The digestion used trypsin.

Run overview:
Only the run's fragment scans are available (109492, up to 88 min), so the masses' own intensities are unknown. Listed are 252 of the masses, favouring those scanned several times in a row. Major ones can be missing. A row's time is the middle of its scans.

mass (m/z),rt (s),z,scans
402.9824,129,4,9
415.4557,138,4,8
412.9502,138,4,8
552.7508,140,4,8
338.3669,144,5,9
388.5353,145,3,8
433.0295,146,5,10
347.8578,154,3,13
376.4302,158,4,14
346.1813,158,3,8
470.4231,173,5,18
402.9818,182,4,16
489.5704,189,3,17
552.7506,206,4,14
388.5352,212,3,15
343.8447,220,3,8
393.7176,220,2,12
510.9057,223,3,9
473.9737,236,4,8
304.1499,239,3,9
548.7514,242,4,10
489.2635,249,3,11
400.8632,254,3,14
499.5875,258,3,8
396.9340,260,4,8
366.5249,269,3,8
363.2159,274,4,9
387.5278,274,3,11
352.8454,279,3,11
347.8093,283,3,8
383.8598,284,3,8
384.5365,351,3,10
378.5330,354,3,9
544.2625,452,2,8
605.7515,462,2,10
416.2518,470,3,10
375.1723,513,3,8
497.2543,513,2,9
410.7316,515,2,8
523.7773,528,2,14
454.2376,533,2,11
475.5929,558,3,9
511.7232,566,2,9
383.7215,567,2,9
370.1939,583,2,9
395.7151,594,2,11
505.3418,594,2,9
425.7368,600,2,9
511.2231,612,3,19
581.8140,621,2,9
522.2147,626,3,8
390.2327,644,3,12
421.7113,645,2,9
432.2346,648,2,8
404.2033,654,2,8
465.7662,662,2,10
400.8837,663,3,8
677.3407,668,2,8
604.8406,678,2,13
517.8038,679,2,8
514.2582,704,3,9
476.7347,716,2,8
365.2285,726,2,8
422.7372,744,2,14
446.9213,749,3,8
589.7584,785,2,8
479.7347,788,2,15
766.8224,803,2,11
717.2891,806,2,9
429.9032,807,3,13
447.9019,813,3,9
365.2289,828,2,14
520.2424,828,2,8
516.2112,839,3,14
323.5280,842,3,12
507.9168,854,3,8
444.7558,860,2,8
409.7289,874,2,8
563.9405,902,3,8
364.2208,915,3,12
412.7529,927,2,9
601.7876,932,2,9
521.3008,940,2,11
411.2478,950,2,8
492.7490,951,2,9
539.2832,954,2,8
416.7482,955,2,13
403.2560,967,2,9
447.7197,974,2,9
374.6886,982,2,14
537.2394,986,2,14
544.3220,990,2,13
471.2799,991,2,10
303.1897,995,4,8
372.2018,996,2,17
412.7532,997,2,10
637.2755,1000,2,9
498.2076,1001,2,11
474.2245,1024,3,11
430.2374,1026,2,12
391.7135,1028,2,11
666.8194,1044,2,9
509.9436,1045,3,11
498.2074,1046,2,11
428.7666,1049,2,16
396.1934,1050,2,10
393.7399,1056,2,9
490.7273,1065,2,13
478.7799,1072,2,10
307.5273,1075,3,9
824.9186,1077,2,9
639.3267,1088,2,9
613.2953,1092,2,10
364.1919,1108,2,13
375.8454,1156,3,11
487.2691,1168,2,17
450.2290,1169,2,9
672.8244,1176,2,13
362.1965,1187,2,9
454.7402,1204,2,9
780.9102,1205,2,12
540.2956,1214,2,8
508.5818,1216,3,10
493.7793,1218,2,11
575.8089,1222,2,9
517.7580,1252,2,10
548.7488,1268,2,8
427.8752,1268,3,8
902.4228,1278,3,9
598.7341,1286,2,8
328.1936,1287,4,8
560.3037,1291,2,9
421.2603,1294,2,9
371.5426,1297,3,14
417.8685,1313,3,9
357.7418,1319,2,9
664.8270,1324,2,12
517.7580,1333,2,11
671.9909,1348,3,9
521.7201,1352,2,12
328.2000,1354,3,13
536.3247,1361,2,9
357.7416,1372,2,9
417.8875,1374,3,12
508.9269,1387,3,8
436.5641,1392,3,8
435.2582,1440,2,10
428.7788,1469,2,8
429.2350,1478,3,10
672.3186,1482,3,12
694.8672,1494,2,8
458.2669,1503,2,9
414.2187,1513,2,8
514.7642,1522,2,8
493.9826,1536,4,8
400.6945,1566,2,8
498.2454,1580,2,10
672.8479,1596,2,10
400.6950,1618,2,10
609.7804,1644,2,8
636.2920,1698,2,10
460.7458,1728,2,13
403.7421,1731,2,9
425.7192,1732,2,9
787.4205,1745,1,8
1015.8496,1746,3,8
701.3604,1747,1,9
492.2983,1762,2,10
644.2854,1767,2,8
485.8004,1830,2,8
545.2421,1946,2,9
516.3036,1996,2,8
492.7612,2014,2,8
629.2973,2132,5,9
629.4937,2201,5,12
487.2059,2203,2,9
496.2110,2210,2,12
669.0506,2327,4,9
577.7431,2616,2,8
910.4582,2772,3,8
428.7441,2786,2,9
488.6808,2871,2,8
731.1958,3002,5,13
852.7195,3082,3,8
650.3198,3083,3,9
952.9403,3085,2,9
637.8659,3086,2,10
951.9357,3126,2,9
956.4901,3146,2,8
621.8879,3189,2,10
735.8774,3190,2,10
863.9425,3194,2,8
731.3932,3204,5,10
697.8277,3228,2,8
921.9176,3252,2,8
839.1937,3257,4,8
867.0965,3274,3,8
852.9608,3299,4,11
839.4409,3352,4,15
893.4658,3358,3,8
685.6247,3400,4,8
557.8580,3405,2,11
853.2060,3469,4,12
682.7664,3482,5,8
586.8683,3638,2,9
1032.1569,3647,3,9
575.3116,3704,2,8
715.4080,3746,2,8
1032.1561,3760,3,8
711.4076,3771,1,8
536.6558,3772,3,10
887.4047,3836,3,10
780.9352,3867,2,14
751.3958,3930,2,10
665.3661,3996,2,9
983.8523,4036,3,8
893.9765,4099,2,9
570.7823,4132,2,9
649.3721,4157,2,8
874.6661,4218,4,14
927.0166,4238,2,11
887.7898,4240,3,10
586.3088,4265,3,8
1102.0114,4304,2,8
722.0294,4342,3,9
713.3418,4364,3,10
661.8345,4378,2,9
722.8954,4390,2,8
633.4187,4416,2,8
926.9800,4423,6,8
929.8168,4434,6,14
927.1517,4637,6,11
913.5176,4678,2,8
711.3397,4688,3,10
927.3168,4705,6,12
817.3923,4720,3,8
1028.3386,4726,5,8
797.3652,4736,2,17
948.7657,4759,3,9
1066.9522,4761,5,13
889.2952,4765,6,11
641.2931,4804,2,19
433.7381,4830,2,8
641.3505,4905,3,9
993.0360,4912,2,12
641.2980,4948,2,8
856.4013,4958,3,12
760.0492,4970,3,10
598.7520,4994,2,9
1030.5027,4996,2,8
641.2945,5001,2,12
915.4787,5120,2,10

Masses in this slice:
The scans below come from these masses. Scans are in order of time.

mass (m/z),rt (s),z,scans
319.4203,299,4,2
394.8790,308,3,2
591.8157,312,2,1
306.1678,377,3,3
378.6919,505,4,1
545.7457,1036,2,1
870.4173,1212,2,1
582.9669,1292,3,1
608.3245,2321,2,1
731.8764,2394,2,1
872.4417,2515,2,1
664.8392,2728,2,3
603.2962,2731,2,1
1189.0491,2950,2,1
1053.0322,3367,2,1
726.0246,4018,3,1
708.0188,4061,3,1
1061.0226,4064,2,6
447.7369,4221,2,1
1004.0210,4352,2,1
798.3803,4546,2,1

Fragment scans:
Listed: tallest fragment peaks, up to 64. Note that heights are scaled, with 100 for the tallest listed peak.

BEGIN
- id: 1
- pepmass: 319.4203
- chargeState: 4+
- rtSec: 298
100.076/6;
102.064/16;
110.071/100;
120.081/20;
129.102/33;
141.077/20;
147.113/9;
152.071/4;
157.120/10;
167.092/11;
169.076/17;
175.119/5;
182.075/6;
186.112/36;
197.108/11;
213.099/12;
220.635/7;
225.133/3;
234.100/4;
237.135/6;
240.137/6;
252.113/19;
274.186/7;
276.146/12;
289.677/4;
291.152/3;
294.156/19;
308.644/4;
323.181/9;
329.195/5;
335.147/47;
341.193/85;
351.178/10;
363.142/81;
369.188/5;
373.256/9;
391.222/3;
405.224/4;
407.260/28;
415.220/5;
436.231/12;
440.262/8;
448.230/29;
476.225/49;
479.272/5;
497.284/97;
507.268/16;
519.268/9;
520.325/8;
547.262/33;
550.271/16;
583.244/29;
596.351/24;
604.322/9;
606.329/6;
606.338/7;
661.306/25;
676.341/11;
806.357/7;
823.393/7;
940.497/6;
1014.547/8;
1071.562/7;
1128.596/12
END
Top candidate: EGGHLANVGVHGK - almost certain
Ion assignments: 147.113 -> y1, 341.193 -> y3, 440.262 -> y4, 220.635 -> y4^2, 497.284 -> y5, 596.351 -> y6, 391.222 -> y8^2, 129.102 -> y1-18, 323.181 -> y3-18, 1014.547 -> y10-17, 1071.562 -> y11-17, 1128.596 -> y12-17, 363.142 -> b4-18, 182.075 -> b4-18^2, 476.225 -> b5-18, 547.262 -> b6-18, 661.306 -> b7-18, 237.135 -> int(VH), 294.156 -> int(GVH), 351.178 -> int(GVHG), 436.231 -> int(HLAN), 110.071 -> H immonium

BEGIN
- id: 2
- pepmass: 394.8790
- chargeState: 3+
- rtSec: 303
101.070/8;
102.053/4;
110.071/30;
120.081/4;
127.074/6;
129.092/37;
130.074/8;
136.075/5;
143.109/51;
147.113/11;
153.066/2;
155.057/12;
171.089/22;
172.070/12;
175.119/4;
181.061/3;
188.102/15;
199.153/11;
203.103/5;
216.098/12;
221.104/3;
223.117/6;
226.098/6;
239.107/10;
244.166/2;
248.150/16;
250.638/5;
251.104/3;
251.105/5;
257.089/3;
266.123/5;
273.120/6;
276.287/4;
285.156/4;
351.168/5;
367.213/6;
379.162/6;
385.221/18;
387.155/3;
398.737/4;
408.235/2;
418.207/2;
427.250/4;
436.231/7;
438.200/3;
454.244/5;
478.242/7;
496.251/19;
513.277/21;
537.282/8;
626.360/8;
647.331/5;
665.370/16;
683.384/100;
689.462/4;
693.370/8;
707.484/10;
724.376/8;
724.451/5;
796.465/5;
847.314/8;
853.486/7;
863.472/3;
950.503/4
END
Top candidate: NTNGIGIQHTK - almost certain
Ion assignments: 147.113 -> y1, 385.221 -> y3, 513.277 -> y4, 626.360 -> y5, 683.384 -> y6, 796.465 -> y7, 398.737 -> y7^2, 853.486 -> y8, 427.250 -> y8^2, 216.098 -> b2, 387.155 -> b4, 367.213 -> y3-18, 496.251 -> y4-17, 665.370 -> y6-18, 950.503 -> y9-17, 188.102 -> a2, 172.070 -> int(NG), 266.123 -> int(QH), 273.120 -> int(TNG), 285.156 -> int(NGI), 436.231 -> int(GIQH), 101.070 -> Q immonium, 110.071 -> H immonium

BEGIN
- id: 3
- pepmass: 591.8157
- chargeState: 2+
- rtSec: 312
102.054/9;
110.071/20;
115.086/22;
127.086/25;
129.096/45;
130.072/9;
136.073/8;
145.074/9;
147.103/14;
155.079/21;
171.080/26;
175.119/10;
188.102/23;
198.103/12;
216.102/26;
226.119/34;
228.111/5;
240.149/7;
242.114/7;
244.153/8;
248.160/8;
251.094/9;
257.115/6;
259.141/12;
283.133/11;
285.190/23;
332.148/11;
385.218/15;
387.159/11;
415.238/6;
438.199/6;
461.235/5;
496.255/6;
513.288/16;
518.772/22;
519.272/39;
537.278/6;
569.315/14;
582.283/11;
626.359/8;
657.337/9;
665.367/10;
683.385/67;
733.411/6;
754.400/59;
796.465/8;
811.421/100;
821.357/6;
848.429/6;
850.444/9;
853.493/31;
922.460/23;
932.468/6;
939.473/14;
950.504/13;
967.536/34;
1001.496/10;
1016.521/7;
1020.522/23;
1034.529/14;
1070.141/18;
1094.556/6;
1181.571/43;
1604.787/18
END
Same neutral mass as scan 2, at another charge and at about the same time. The peaks in common include scan 2's b4, y3, y4, y5, y6, y7 and y8.
Top candidate: NTNGIGIQHTK - almost certain
Ion assignments: 248.160 -> y2, 385.218 -> y3, 513.288 -> y4, 626.359 -> y5, 683.385 -> y6, 796.465 -> y7, 853.493 -> y8, 967.536 -> y9, 387.159 -> b4, 518.772 -> b10^2, 496.255 -> y4-17, 665.367 -> y6-18, 950.504 -> y9-17, 188.102 -> a2, 110.071 -> H immonium

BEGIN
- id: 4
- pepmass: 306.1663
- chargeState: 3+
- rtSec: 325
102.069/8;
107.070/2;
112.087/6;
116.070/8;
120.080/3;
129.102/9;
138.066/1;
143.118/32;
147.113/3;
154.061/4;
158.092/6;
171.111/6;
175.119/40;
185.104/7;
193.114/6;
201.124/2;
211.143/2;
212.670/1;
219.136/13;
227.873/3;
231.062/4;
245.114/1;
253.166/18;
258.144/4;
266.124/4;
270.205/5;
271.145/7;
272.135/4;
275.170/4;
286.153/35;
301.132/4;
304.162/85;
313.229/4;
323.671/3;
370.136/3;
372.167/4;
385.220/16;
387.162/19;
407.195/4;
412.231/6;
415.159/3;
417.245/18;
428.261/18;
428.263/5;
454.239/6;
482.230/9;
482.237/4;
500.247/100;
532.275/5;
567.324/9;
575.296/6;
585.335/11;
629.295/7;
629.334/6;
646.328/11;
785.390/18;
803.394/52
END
Top candidate: unknown

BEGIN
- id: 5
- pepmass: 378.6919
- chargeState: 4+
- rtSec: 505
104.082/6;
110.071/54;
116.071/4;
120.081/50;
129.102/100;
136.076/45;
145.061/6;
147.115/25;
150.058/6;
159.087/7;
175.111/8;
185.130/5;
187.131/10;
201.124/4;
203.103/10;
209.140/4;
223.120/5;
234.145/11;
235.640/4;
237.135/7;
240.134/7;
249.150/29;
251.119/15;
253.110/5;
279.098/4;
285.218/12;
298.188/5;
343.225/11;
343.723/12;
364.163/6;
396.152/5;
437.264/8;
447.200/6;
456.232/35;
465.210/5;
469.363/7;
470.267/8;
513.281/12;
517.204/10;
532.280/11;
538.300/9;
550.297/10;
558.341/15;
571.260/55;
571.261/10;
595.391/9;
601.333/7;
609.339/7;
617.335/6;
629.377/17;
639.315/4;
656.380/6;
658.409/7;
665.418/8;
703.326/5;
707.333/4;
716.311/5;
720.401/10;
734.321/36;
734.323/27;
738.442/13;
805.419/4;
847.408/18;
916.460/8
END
Top candidate: PEHTIESTFHVSK - highly likely
Ion assignments: 147.115 -> y1, 234.145 -> y2, 470.267 -> y4, 235.640 -> y4^2, 617.335 -> y5, 240.134 -> y6^3, 805.419 -> y7, 364.163 -> b3, 465.210 -> b4, 707.333 -> b6, 129.102 -> y1-18, 916.460 -> y8-18, 447.200 -> b4-18, 110.071 -> H immonium, 120.081 -> F immonium

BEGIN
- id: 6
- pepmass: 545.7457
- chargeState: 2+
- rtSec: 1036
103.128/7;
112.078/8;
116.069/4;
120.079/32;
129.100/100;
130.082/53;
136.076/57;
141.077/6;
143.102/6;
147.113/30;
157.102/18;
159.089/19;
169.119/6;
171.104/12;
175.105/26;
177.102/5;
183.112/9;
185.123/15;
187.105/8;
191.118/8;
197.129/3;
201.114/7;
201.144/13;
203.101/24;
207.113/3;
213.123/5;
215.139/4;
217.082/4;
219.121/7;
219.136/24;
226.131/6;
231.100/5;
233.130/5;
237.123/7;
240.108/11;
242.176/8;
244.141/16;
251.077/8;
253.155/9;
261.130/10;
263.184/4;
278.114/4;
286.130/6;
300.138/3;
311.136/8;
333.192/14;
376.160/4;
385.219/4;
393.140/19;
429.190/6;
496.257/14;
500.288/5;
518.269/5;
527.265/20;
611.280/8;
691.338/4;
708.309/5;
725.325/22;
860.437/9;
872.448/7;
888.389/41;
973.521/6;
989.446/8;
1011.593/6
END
Top candidate: TTYNDYWK - almost certain
Ion assignments: 147.113 -> y1, 333.192 -> y2, 496.257 -> y3, 611.280 -> y4, 725.325 -> y5, 888.389 -> y6, 989.446 -> y7, 203.101 -> b2, 175.105 -> a2, 393.140 -> int(YND), 136.076 -> Y immonium, 159.089 -> W immonium

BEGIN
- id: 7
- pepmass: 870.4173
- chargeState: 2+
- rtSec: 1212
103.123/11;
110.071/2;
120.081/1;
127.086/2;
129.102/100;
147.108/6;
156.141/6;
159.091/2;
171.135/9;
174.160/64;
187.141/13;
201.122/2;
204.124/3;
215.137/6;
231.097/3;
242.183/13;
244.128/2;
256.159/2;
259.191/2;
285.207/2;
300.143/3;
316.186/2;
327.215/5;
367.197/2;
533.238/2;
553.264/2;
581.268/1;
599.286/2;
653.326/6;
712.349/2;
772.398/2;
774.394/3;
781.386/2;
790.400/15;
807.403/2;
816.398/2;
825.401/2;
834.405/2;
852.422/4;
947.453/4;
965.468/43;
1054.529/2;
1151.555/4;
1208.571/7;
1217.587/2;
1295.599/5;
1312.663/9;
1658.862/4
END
Top candidate: TITESGWPSQGQTYGK - almost certain
Ion assignments: 367.197 -> y3, 653.326 -> y6, 781.386 -> y7, 965.468 -> y9, 1151.555 -> y10, 1208.571 -> y11, 1295.599 -> y12, 215.137 -> b2, 316.186 -> b3, 129.102 -> y1-18, 947.453 -> y9-18, 187.141 -> a2, 159.091 -> W immonium

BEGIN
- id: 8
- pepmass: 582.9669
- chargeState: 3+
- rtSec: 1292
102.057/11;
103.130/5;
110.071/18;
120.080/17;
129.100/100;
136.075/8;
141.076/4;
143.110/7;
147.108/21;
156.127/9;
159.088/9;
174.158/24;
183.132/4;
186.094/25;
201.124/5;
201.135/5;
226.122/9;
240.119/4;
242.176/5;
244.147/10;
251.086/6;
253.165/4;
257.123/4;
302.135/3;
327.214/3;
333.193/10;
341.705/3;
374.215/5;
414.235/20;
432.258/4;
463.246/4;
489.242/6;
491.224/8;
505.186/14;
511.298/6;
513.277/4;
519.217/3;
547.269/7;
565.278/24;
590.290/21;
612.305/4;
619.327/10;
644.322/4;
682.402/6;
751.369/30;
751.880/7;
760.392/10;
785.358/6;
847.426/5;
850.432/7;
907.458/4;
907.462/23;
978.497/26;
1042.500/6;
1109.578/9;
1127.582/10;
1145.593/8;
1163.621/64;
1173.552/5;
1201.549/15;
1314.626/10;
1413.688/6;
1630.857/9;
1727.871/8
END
Top candidate: DKGKEETFEHIVWK picked at isotope +1 - more likely than not
Ion assignments: 333.193 -> y2, 432.258 -> y3, 682.402 -> y5, 341.705 -> y5^2, 751.880 -> y12^2, 1630.857 -> y13, 1201.549 -> b10, 1314.626 -> b11, 1413.688 -> b12, 226.122 -> b2-18, 1173.552 -> a10, 110.071 -> H immonium, 120.080 -> F immonium

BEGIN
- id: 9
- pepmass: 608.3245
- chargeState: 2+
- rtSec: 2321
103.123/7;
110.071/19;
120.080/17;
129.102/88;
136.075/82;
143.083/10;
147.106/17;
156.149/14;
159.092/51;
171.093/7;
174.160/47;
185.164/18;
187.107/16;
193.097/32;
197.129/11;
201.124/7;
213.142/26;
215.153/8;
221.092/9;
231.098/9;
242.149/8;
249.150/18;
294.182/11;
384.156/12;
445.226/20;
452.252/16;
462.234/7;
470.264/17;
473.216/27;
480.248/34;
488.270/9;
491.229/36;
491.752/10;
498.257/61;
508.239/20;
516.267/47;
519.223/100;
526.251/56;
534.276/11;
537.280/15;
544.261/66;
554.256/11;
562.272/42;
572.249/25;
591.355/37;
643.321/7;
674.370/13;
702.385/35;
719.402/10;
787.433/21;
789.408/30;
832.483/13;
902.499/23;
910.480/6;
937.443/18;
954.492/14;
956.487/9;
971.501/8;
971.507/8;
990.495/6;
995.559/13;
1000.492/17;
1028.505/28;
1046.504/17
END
Top candidate: GYYIQPTVFK - almost certain
Ion assignments: 294.182 -> y2, 591.355 -> y5, 719.402 -> y6, 995.559 -> y8, 221.092 -> b2, 384.156 -> b3, 129.102 -> y1-18, 702.385 -> y6-17, 193.097 -> a2, 120.080 -> F immonium, 136.075 -> Y immonium

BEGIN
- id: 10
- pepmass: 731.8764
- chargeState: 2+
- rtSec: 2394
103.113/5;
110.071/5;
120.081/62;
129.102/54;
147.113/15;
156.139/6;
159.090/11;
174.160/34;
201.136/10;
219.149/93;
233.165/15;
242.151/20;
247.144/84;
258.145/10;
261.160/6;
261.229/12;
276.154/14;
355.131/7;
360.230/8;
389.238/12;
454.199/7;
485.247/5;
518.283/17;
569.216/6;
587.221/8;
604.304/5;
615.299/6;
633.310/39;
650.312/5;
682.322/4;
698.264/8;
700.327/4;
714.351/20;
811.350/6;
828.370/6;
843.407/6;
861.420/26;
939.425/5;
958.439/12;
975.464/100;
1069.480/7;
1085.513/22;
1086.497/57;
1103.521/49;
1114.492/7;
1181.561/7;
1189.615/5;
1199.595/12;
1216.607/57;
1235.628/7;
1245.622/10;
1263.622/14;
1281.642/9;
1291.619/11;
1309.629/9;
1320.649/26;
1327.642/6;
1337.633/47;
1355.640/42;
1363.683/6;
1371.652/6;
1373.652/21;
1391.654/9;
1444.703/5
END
Top candidate: VFLQNEVDEIEK - almost certain
Ion assignments: 147.113 -> y1, 276.154 -> y2, 389.238 -> y3, 518.283 -> y4, 633.310 -> y5, 861.420 -> y7, 975.464 -> y8, 1103.521 -> y9, 1216.607 -> y10, 1363.683 -> y11, 247.144 -> b2, 360.230 -> b3, 129.102 -> y1-18, 258.145 -> y2-18, 615.299 -> y5-18, 843.407 -> y7-18, 958.439 -> y8-17, 1085.513 -> y9-18, 1086.497 -> y9-17, 714.351 -> b6-17, 219.149 -> a2, 233.165 -> int(FL-28), 242.151 -> int(LQ), 261.160 -> int(FL), 120.081 -> F immonium

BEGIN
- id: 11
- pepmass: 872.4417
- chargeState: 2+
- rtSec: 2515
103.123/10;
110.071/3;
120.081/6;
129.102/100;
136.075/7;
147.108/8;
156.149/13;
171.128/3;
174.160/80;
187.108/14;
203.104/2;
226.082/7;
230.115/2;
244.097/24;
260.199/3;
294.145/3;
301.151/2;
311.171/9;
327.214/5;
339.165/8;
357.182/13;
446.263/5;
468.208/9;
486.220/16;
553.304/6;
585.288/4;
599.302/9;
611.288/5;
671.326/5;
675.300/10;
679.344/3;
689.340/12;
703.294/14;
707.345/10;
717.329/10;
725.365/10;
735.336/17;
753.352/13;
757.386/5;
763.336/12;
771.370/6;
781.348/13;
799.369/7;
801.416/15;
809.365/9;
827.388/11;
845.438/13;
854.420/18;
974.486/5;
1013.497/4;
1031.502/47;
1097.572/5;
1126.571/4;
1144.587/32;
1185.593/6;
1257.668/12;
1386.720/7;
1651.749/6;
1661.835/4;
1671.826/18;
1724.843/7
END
Top candidate: ENIEIIGEGVNEADLK picked at isotope +1 - almost certain
Ion assignments: 260.199 -> y2, 446.263 -> y4, 689.340 -> y6, 845.438 -> y8, 974.486 -> y9, 1031.502 -> y10, 1144.587 -> y11, 1257.668 -> y12, 1386.720 -> y13, 244.097 -> b2, 357.182 -> b3, 486.220 -> b4, 599.302 -> b5, 129.102 -> y1-18, 671.326 -> y6-18, 1013.497 -> y10-18, 1126.571 -> y11-18, 226.082 -> b2-18, 339.165 -> b3-18, 468.208 -> b4-18

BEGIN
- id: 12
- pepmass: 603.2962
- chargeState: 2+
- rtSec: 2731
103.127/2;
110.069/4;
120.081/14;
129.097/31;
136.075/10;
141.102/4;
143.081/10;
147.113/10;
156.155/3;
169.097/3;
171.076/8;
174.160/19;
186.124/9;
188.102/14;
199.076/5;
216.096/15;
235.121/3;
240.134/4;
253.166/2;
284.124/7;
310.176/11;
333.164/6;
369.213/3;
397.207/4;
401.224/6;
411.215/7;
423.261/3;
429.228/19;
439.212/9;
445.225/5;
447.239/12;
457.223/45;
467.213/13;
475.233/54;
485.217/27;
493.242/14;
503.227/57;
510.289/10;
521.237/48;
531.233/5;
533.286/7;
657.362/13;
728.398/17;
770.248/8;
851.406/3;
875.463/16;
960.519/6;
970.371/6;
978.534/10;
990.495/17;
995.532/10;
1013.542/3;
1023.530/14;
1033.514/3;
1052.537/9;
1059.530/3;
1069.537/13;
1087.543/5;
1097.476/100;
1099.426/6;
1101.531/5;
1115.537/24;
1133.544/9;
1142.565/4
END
Top candidate: NTDFAFSLYK - almost certain
Ion assignments: 147.113 -> y1, 310.176 -> y2, 423.261 -> y3, 510.289 -> y4, 657.362 -> y5, 728.398 -> y6, 875.463 -> y7, 990.495 -> y8, 216.096 -> b2, 429.228 -> y7-18^2, 188.102 -> a2, 120.081 -> F immonium, 136.075 -> Y immonium

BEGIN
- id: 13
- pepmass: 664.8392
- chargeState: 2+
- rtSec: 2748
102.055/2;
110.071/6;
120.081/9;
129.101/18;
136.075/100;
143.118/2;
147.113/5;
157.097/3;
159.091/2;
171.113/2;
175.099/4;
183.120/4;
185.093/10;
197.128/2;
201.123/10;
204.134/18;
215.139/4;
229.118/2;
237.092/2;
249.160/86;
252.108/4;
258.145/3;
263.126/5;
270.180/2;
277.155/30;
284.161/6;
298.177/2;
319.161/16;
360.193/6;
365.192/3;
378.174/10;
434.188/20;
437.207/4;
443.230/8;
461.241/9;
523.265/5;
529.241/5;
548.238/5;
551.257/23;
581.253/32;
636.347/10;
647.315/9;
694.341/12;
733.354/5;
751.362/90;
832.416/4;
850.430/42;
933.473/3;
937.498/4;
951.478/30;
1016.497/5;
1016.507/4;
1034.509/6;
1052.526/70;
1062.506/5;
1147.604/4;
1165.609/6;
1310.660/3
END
Top candidate: YLTTVGLFDDGK - almost certain
Ion assignments: 147.113 -> y1, 204.134 -> y2, 319.161 -> y3, 434.188 -> y4, 581.253 -> y5, 694.341 -> y6, 751.362 -> y7, 850.430 -> y8, 951.478 -> y9, 1052.526 -> y10, 1165.609 -> y11, 277.155 -> b2, 129.101 -> y1-18, 733.354 -> y7-18, 832.416 -> y8-18, 933.473 -> y9-18, 1034.509 -> y10-18, 1147.604 -> y11-18, 360.193 -> b3-18, 461.241 -> b4-18, 249.160 -> a2, 143.118 -> int(GL-28), 157.097 -> int(VG), 171.113 -> int(GL), 197.128 -> int(LT-18), 201.123 -> int(TV), 215.139 -> int(LT), 258.145 -> int(TVG), 270.180 -> int(VGL), 120.081 -> F immonium, 136.075 -> Y immonium

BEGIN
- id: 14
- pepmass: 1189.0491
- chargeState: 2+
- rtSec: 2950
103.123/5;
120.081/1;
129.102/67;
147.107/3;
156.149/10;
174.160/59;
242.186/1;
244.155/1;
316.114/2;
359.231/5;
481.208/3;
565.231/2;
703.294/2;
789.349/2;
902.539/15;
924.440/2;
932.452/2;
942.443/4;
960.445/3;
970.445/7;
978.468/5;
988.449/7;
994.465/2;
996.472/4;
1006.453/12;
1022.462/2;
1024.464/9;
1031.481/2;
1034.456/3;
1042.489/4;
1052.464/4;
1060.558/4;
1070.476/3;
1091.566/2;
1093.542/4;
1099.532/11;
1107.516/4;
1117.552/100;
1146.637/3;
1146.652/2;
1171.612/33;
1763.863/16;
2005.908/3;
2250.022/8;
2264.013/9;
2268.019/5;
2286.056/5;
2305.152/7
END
Top candidate: no peptide assigned

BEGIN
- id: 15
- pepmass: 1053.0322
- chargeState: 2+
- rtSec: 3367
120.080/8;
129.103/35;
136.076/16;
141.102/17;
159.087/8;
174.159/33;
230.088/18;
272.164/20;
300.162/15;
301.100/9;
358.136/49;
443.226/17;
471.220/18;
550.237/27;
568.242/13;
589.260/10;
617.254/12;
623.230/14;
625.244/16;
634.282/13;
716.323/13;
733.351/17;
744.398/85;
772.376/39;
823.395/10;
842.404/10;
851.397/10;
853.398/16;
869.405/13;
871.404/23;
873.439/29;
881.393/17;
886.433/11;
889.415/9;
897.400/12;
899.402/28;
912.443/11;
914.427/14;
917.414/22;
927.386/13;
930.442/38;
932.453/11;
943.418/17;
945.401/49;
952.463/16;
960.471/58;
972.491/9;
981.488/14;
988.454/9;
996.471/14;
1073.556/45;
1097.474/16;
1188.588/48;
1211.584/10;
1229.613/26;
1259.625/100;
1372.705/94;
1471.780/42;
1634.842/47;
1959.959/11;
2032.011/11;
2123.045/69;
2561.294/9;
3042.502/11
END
Top candidate: NDAGIYVIADLSEPSASINR - almost certain
Ion assignments: 744.398 -> y7, 873.439 -> y8, 960.471 -> y9, 1073.556 -> y10, 1188.588 -> y11, 1259.625 -> y12, 1372.705 -> y13, 1471.780 -> y14, 1634.842 -> y15, 358.136 -> b4, 471.220 -> b5, 634.282 -> b6, 733.351 -> b7, 617.254 -> b6-17, 716.323 -> b7-17, 443.226 -> a5, 136.076 -> Y immonium

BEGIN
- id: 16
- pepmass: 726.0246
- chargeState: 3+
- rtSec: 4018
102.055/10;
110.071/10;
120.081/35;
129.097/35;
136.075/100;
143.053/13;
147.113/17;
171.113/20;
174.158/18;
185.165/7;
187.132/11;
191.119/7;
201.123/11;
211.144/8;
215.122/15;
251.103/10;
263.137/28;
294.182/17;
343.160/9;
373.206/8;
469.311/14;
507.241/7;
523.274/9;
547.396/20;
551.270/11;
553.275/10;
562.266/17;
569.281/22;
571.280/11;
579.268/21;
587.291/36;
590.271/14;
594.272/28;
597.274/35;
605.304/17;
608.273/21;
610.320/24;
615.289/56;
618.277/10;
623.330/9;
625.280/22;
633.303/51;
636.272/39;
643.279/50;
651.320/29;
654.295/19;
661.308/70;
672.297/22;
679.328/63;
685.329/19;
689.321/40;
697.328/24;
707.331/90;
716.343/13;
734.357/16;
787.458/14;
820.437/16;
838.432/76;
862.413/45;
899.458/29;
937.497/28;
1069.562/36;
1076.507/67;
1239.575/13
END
Top candidate: IPWSSYQVDYVIDSTGAFK - almost certain
Ion assignments: 147.113 -> y1, 294.182 -> y2, 610.320 -> y6, 838.432 -> y8, 937.497 -> y9, 211.144 -> b2, 734.357 -> b6, 862.413 -> b7, 1076.507 -> b9, 1239.575 -> b10, 707.331 -> y7-18, 553.275 -> b5-18, 716.343 -> b6-18, 343.160 -> int(QVD), 120.081 -> F immonium, 136.075 -> Y immonium

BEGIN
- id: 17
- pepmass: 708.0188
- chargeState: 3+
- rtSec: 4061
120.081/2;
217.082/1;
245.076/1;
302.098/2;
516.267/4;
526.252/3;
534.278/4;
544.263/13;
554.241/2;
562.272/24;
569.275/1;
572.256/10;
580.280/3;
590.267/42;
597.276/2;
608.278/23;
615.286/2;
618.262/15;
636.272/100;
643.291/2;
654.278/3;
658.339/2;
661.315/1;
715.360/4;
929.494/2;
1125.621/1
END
Top candidate: DEGIEFFASPVTLGPEGVEK picked at isotope +1 - highly likely
Ion assignments: 658.339 -> y6, 715.360 -> y7, 929.494 -> y9, 1125.621 -> y11, 245.076 -> b2, 302.098 -> b3, 544.263 -> y5-17, 217.082 -> a2, 120.081 -> F immonium

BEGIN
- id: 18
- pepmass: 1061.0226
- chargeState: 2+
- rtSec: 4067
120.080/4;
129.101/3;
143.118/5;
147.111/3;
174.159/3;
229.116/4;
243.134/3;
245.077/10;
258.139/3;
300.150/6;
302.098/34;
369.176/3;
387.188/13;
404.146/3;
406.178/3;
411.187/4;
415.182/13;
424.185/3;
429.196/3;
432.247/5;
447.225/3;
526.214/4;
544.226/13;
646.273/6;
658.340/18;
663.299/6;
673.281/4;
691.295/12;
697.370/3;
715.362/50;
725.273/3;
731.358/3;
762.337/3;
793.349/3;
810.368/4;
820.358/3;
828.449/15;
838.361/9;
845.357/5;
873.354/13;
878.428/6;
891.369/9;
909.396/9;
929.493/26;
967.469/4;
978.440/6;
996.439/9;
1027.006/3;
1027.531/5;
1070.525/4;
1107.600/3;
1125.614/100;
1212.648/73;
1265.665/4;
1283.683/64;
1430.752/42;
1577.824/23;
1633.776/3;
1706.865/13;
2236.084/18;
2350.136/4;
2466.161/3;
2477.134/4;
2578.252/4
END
Top candidate: DEGIEFFASPVTLGPEGVEK - almost certain
Ion assignments: 147.111 -> y1, 432.247 -> y4, 658.340 -> y6, 715.362 -> y7, 828.449 -> y8, 929.493 -> y9, 1125.614 -> y11, 1212.648 -> y12, 1283.683 -> y13, 1430.752 -> y14, 1577.824 -> y15, 1706.865 -> y16, 245.077 -> b2, 302.098 -> b3, 415.182 -> b4, 544.226 -> b5, 691.295 -> b6, 838.361 -> b7, 909.396 -> b8, 996.439 -> b9, 129.101 -> y1-18, 1107.600 -> y11-18, 1265.665 -> y13-18, 526.214 -> b5-18, 673.281 -> b6-18, 820.358 -> b7-18, 387.188 -> a4, 663.299 -> a6, 810.368 -> a7, 229.116 -> int(VE), 243.134 -> int(IE), 406.178 -> int(EFF-18), 424.185 -> int(EFF), 429.196 -> int(EGIE), 447.225 -> int(GIEF), 120.080 -> F immonium

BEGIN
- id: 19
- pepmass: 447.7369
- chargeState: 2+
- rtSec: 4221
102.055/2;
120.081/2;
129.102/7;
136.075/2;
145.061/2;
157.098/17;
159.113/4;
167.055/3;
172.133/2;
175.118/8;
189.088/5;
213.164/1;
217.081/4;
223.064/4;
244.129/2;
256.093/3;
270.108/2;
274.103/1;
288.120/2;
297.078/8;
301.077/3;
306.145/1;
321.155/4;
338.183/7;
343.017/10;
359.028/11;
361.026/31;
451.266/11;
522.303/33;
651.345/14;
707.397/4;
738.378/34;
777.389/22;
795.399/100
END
Top candidate: VGSEALYR - almost certain
Ion assignments: 175.118 -> y1, 338.183 -> y2, 451.266 -> y3, 522.303 -> y4, 651.345 -> y5, 738.378 -> y6, 795.399 -> y7, 157.098 -> b2, 244.129 -> b3, 321.155 -> y2-17, 777.389 -> y7-18, 129.102 -> a2, 145.061 -> int(GS), 189.088 -> int(SE-28), 217.081 -> int(SE), 256.093 -> int(GSE-18), 270.108 -> int(SEA-18), 274.103 -> int(GSE), 288.120 -> int(SEA), 102.055 -> E immonium, 136.075 -> Y immonium

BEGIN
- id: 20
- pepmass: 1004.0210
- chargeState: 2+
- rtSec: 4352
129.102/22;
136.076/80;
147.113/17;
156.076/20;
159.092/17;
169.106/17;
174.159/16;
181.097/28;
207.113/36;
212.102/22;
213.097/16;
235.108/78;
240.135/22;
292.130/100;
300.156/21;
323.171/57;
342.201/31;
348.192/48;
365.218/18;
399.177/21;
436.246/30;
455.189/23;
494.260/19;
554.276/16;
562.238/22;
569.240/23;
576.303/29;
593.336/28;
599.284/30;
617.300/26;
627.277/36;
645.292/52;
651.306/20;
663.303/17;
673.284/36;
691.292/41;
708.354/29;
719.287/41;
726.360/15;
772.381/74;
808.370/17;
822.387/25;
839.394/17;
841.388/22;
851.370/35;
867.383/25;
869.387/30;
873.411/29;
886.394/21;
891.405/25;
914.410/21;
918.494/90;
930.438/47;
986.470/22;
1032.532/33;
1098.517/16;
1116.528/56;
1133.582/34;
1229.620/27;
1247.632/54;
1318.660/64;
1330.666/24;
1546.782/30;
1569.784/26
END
Top candidate: AYILDLANTNPLDVEFAK - almost certain
Ion assignments: 147.113 -> y1, 365.218 -> y3, 494.260 -> y4, 593.336 -> y5, 708.354 -> y6, 918.494 -> y8, 1032.532 -> y9, 1133.582 -> y10, 1247.632 -> y11, 1318.660 -> y12, 1546.782 -> y14, 235.108 -> b2, 348.192 -> b3, 576.303 -> b5, 129.102 -> y1-18, 1229.620 -> y11-18, 207.113 -> a2, 300.156 -> int(DLA), 342.201 -> int(ILD), 136.076 -> Y immonium

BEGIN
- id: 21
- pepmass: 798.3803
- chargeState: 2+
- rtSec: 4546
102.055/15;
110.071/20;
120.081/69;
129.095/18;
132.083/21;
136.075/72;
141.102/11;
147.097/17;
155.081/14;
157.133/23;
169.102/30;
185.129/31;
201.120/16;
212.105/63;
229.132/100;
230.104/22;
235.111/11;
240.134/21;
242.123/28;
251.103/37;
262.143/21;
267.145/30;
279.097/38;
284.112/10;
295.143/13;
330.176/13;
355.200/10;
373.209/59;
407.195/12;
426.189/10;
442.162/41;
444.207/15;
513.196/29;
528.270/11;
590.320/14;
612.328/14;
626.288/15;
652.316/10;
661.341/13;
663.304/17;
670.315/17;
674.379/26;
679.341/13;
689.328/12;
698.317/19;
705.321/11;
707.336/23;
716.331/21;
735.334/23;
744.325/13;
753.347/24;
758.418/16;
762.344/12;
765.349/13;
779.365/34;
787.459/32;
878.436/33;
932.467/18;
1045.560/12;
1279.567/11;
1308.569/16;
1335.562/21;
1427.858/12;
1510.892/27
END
Top candidate: not identified

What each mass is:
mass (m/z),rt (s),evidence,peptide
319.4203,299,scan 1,EGGHLANVGVHGK
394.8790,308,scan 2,NTNGIGIQHTK
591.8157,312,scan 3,NTNGIGIQHTK
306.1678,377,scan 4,unknown
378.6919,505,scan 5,PEHTIESTFHVSK
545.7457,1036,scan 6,TTYNDYWK
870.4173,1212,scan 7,TITESGWPSQGQTYGK
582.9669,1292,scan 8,DKGKEETFEHIVWK picked at isotope +1 (uncertain)
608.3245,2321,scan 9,GYYIQPTVFK
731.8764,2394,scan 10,VFLQNEVDEIEK
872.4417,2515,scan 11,ENIEIIGEGVNEADLK picked at isotope +1
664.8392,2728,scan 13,YLTTVGLFDDGK
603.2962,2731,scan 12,NTDFAFSLYK
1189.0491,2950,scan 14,unknown
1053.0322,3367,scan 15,NDAGIYVIADLSEPSASINR
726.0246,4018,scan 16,IPWSSYQVDYVIDSTGAFK
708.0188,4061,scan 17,DEGIEFFASPVTLGPEGVEK picked at isotope +1
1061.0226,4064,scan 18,DEGIEFFASPVTLGPEGVEK
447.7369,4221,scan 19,VGSEALYR
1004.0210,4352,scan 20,AYILDLANTNPLDVEFAK
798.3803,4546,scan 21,unknown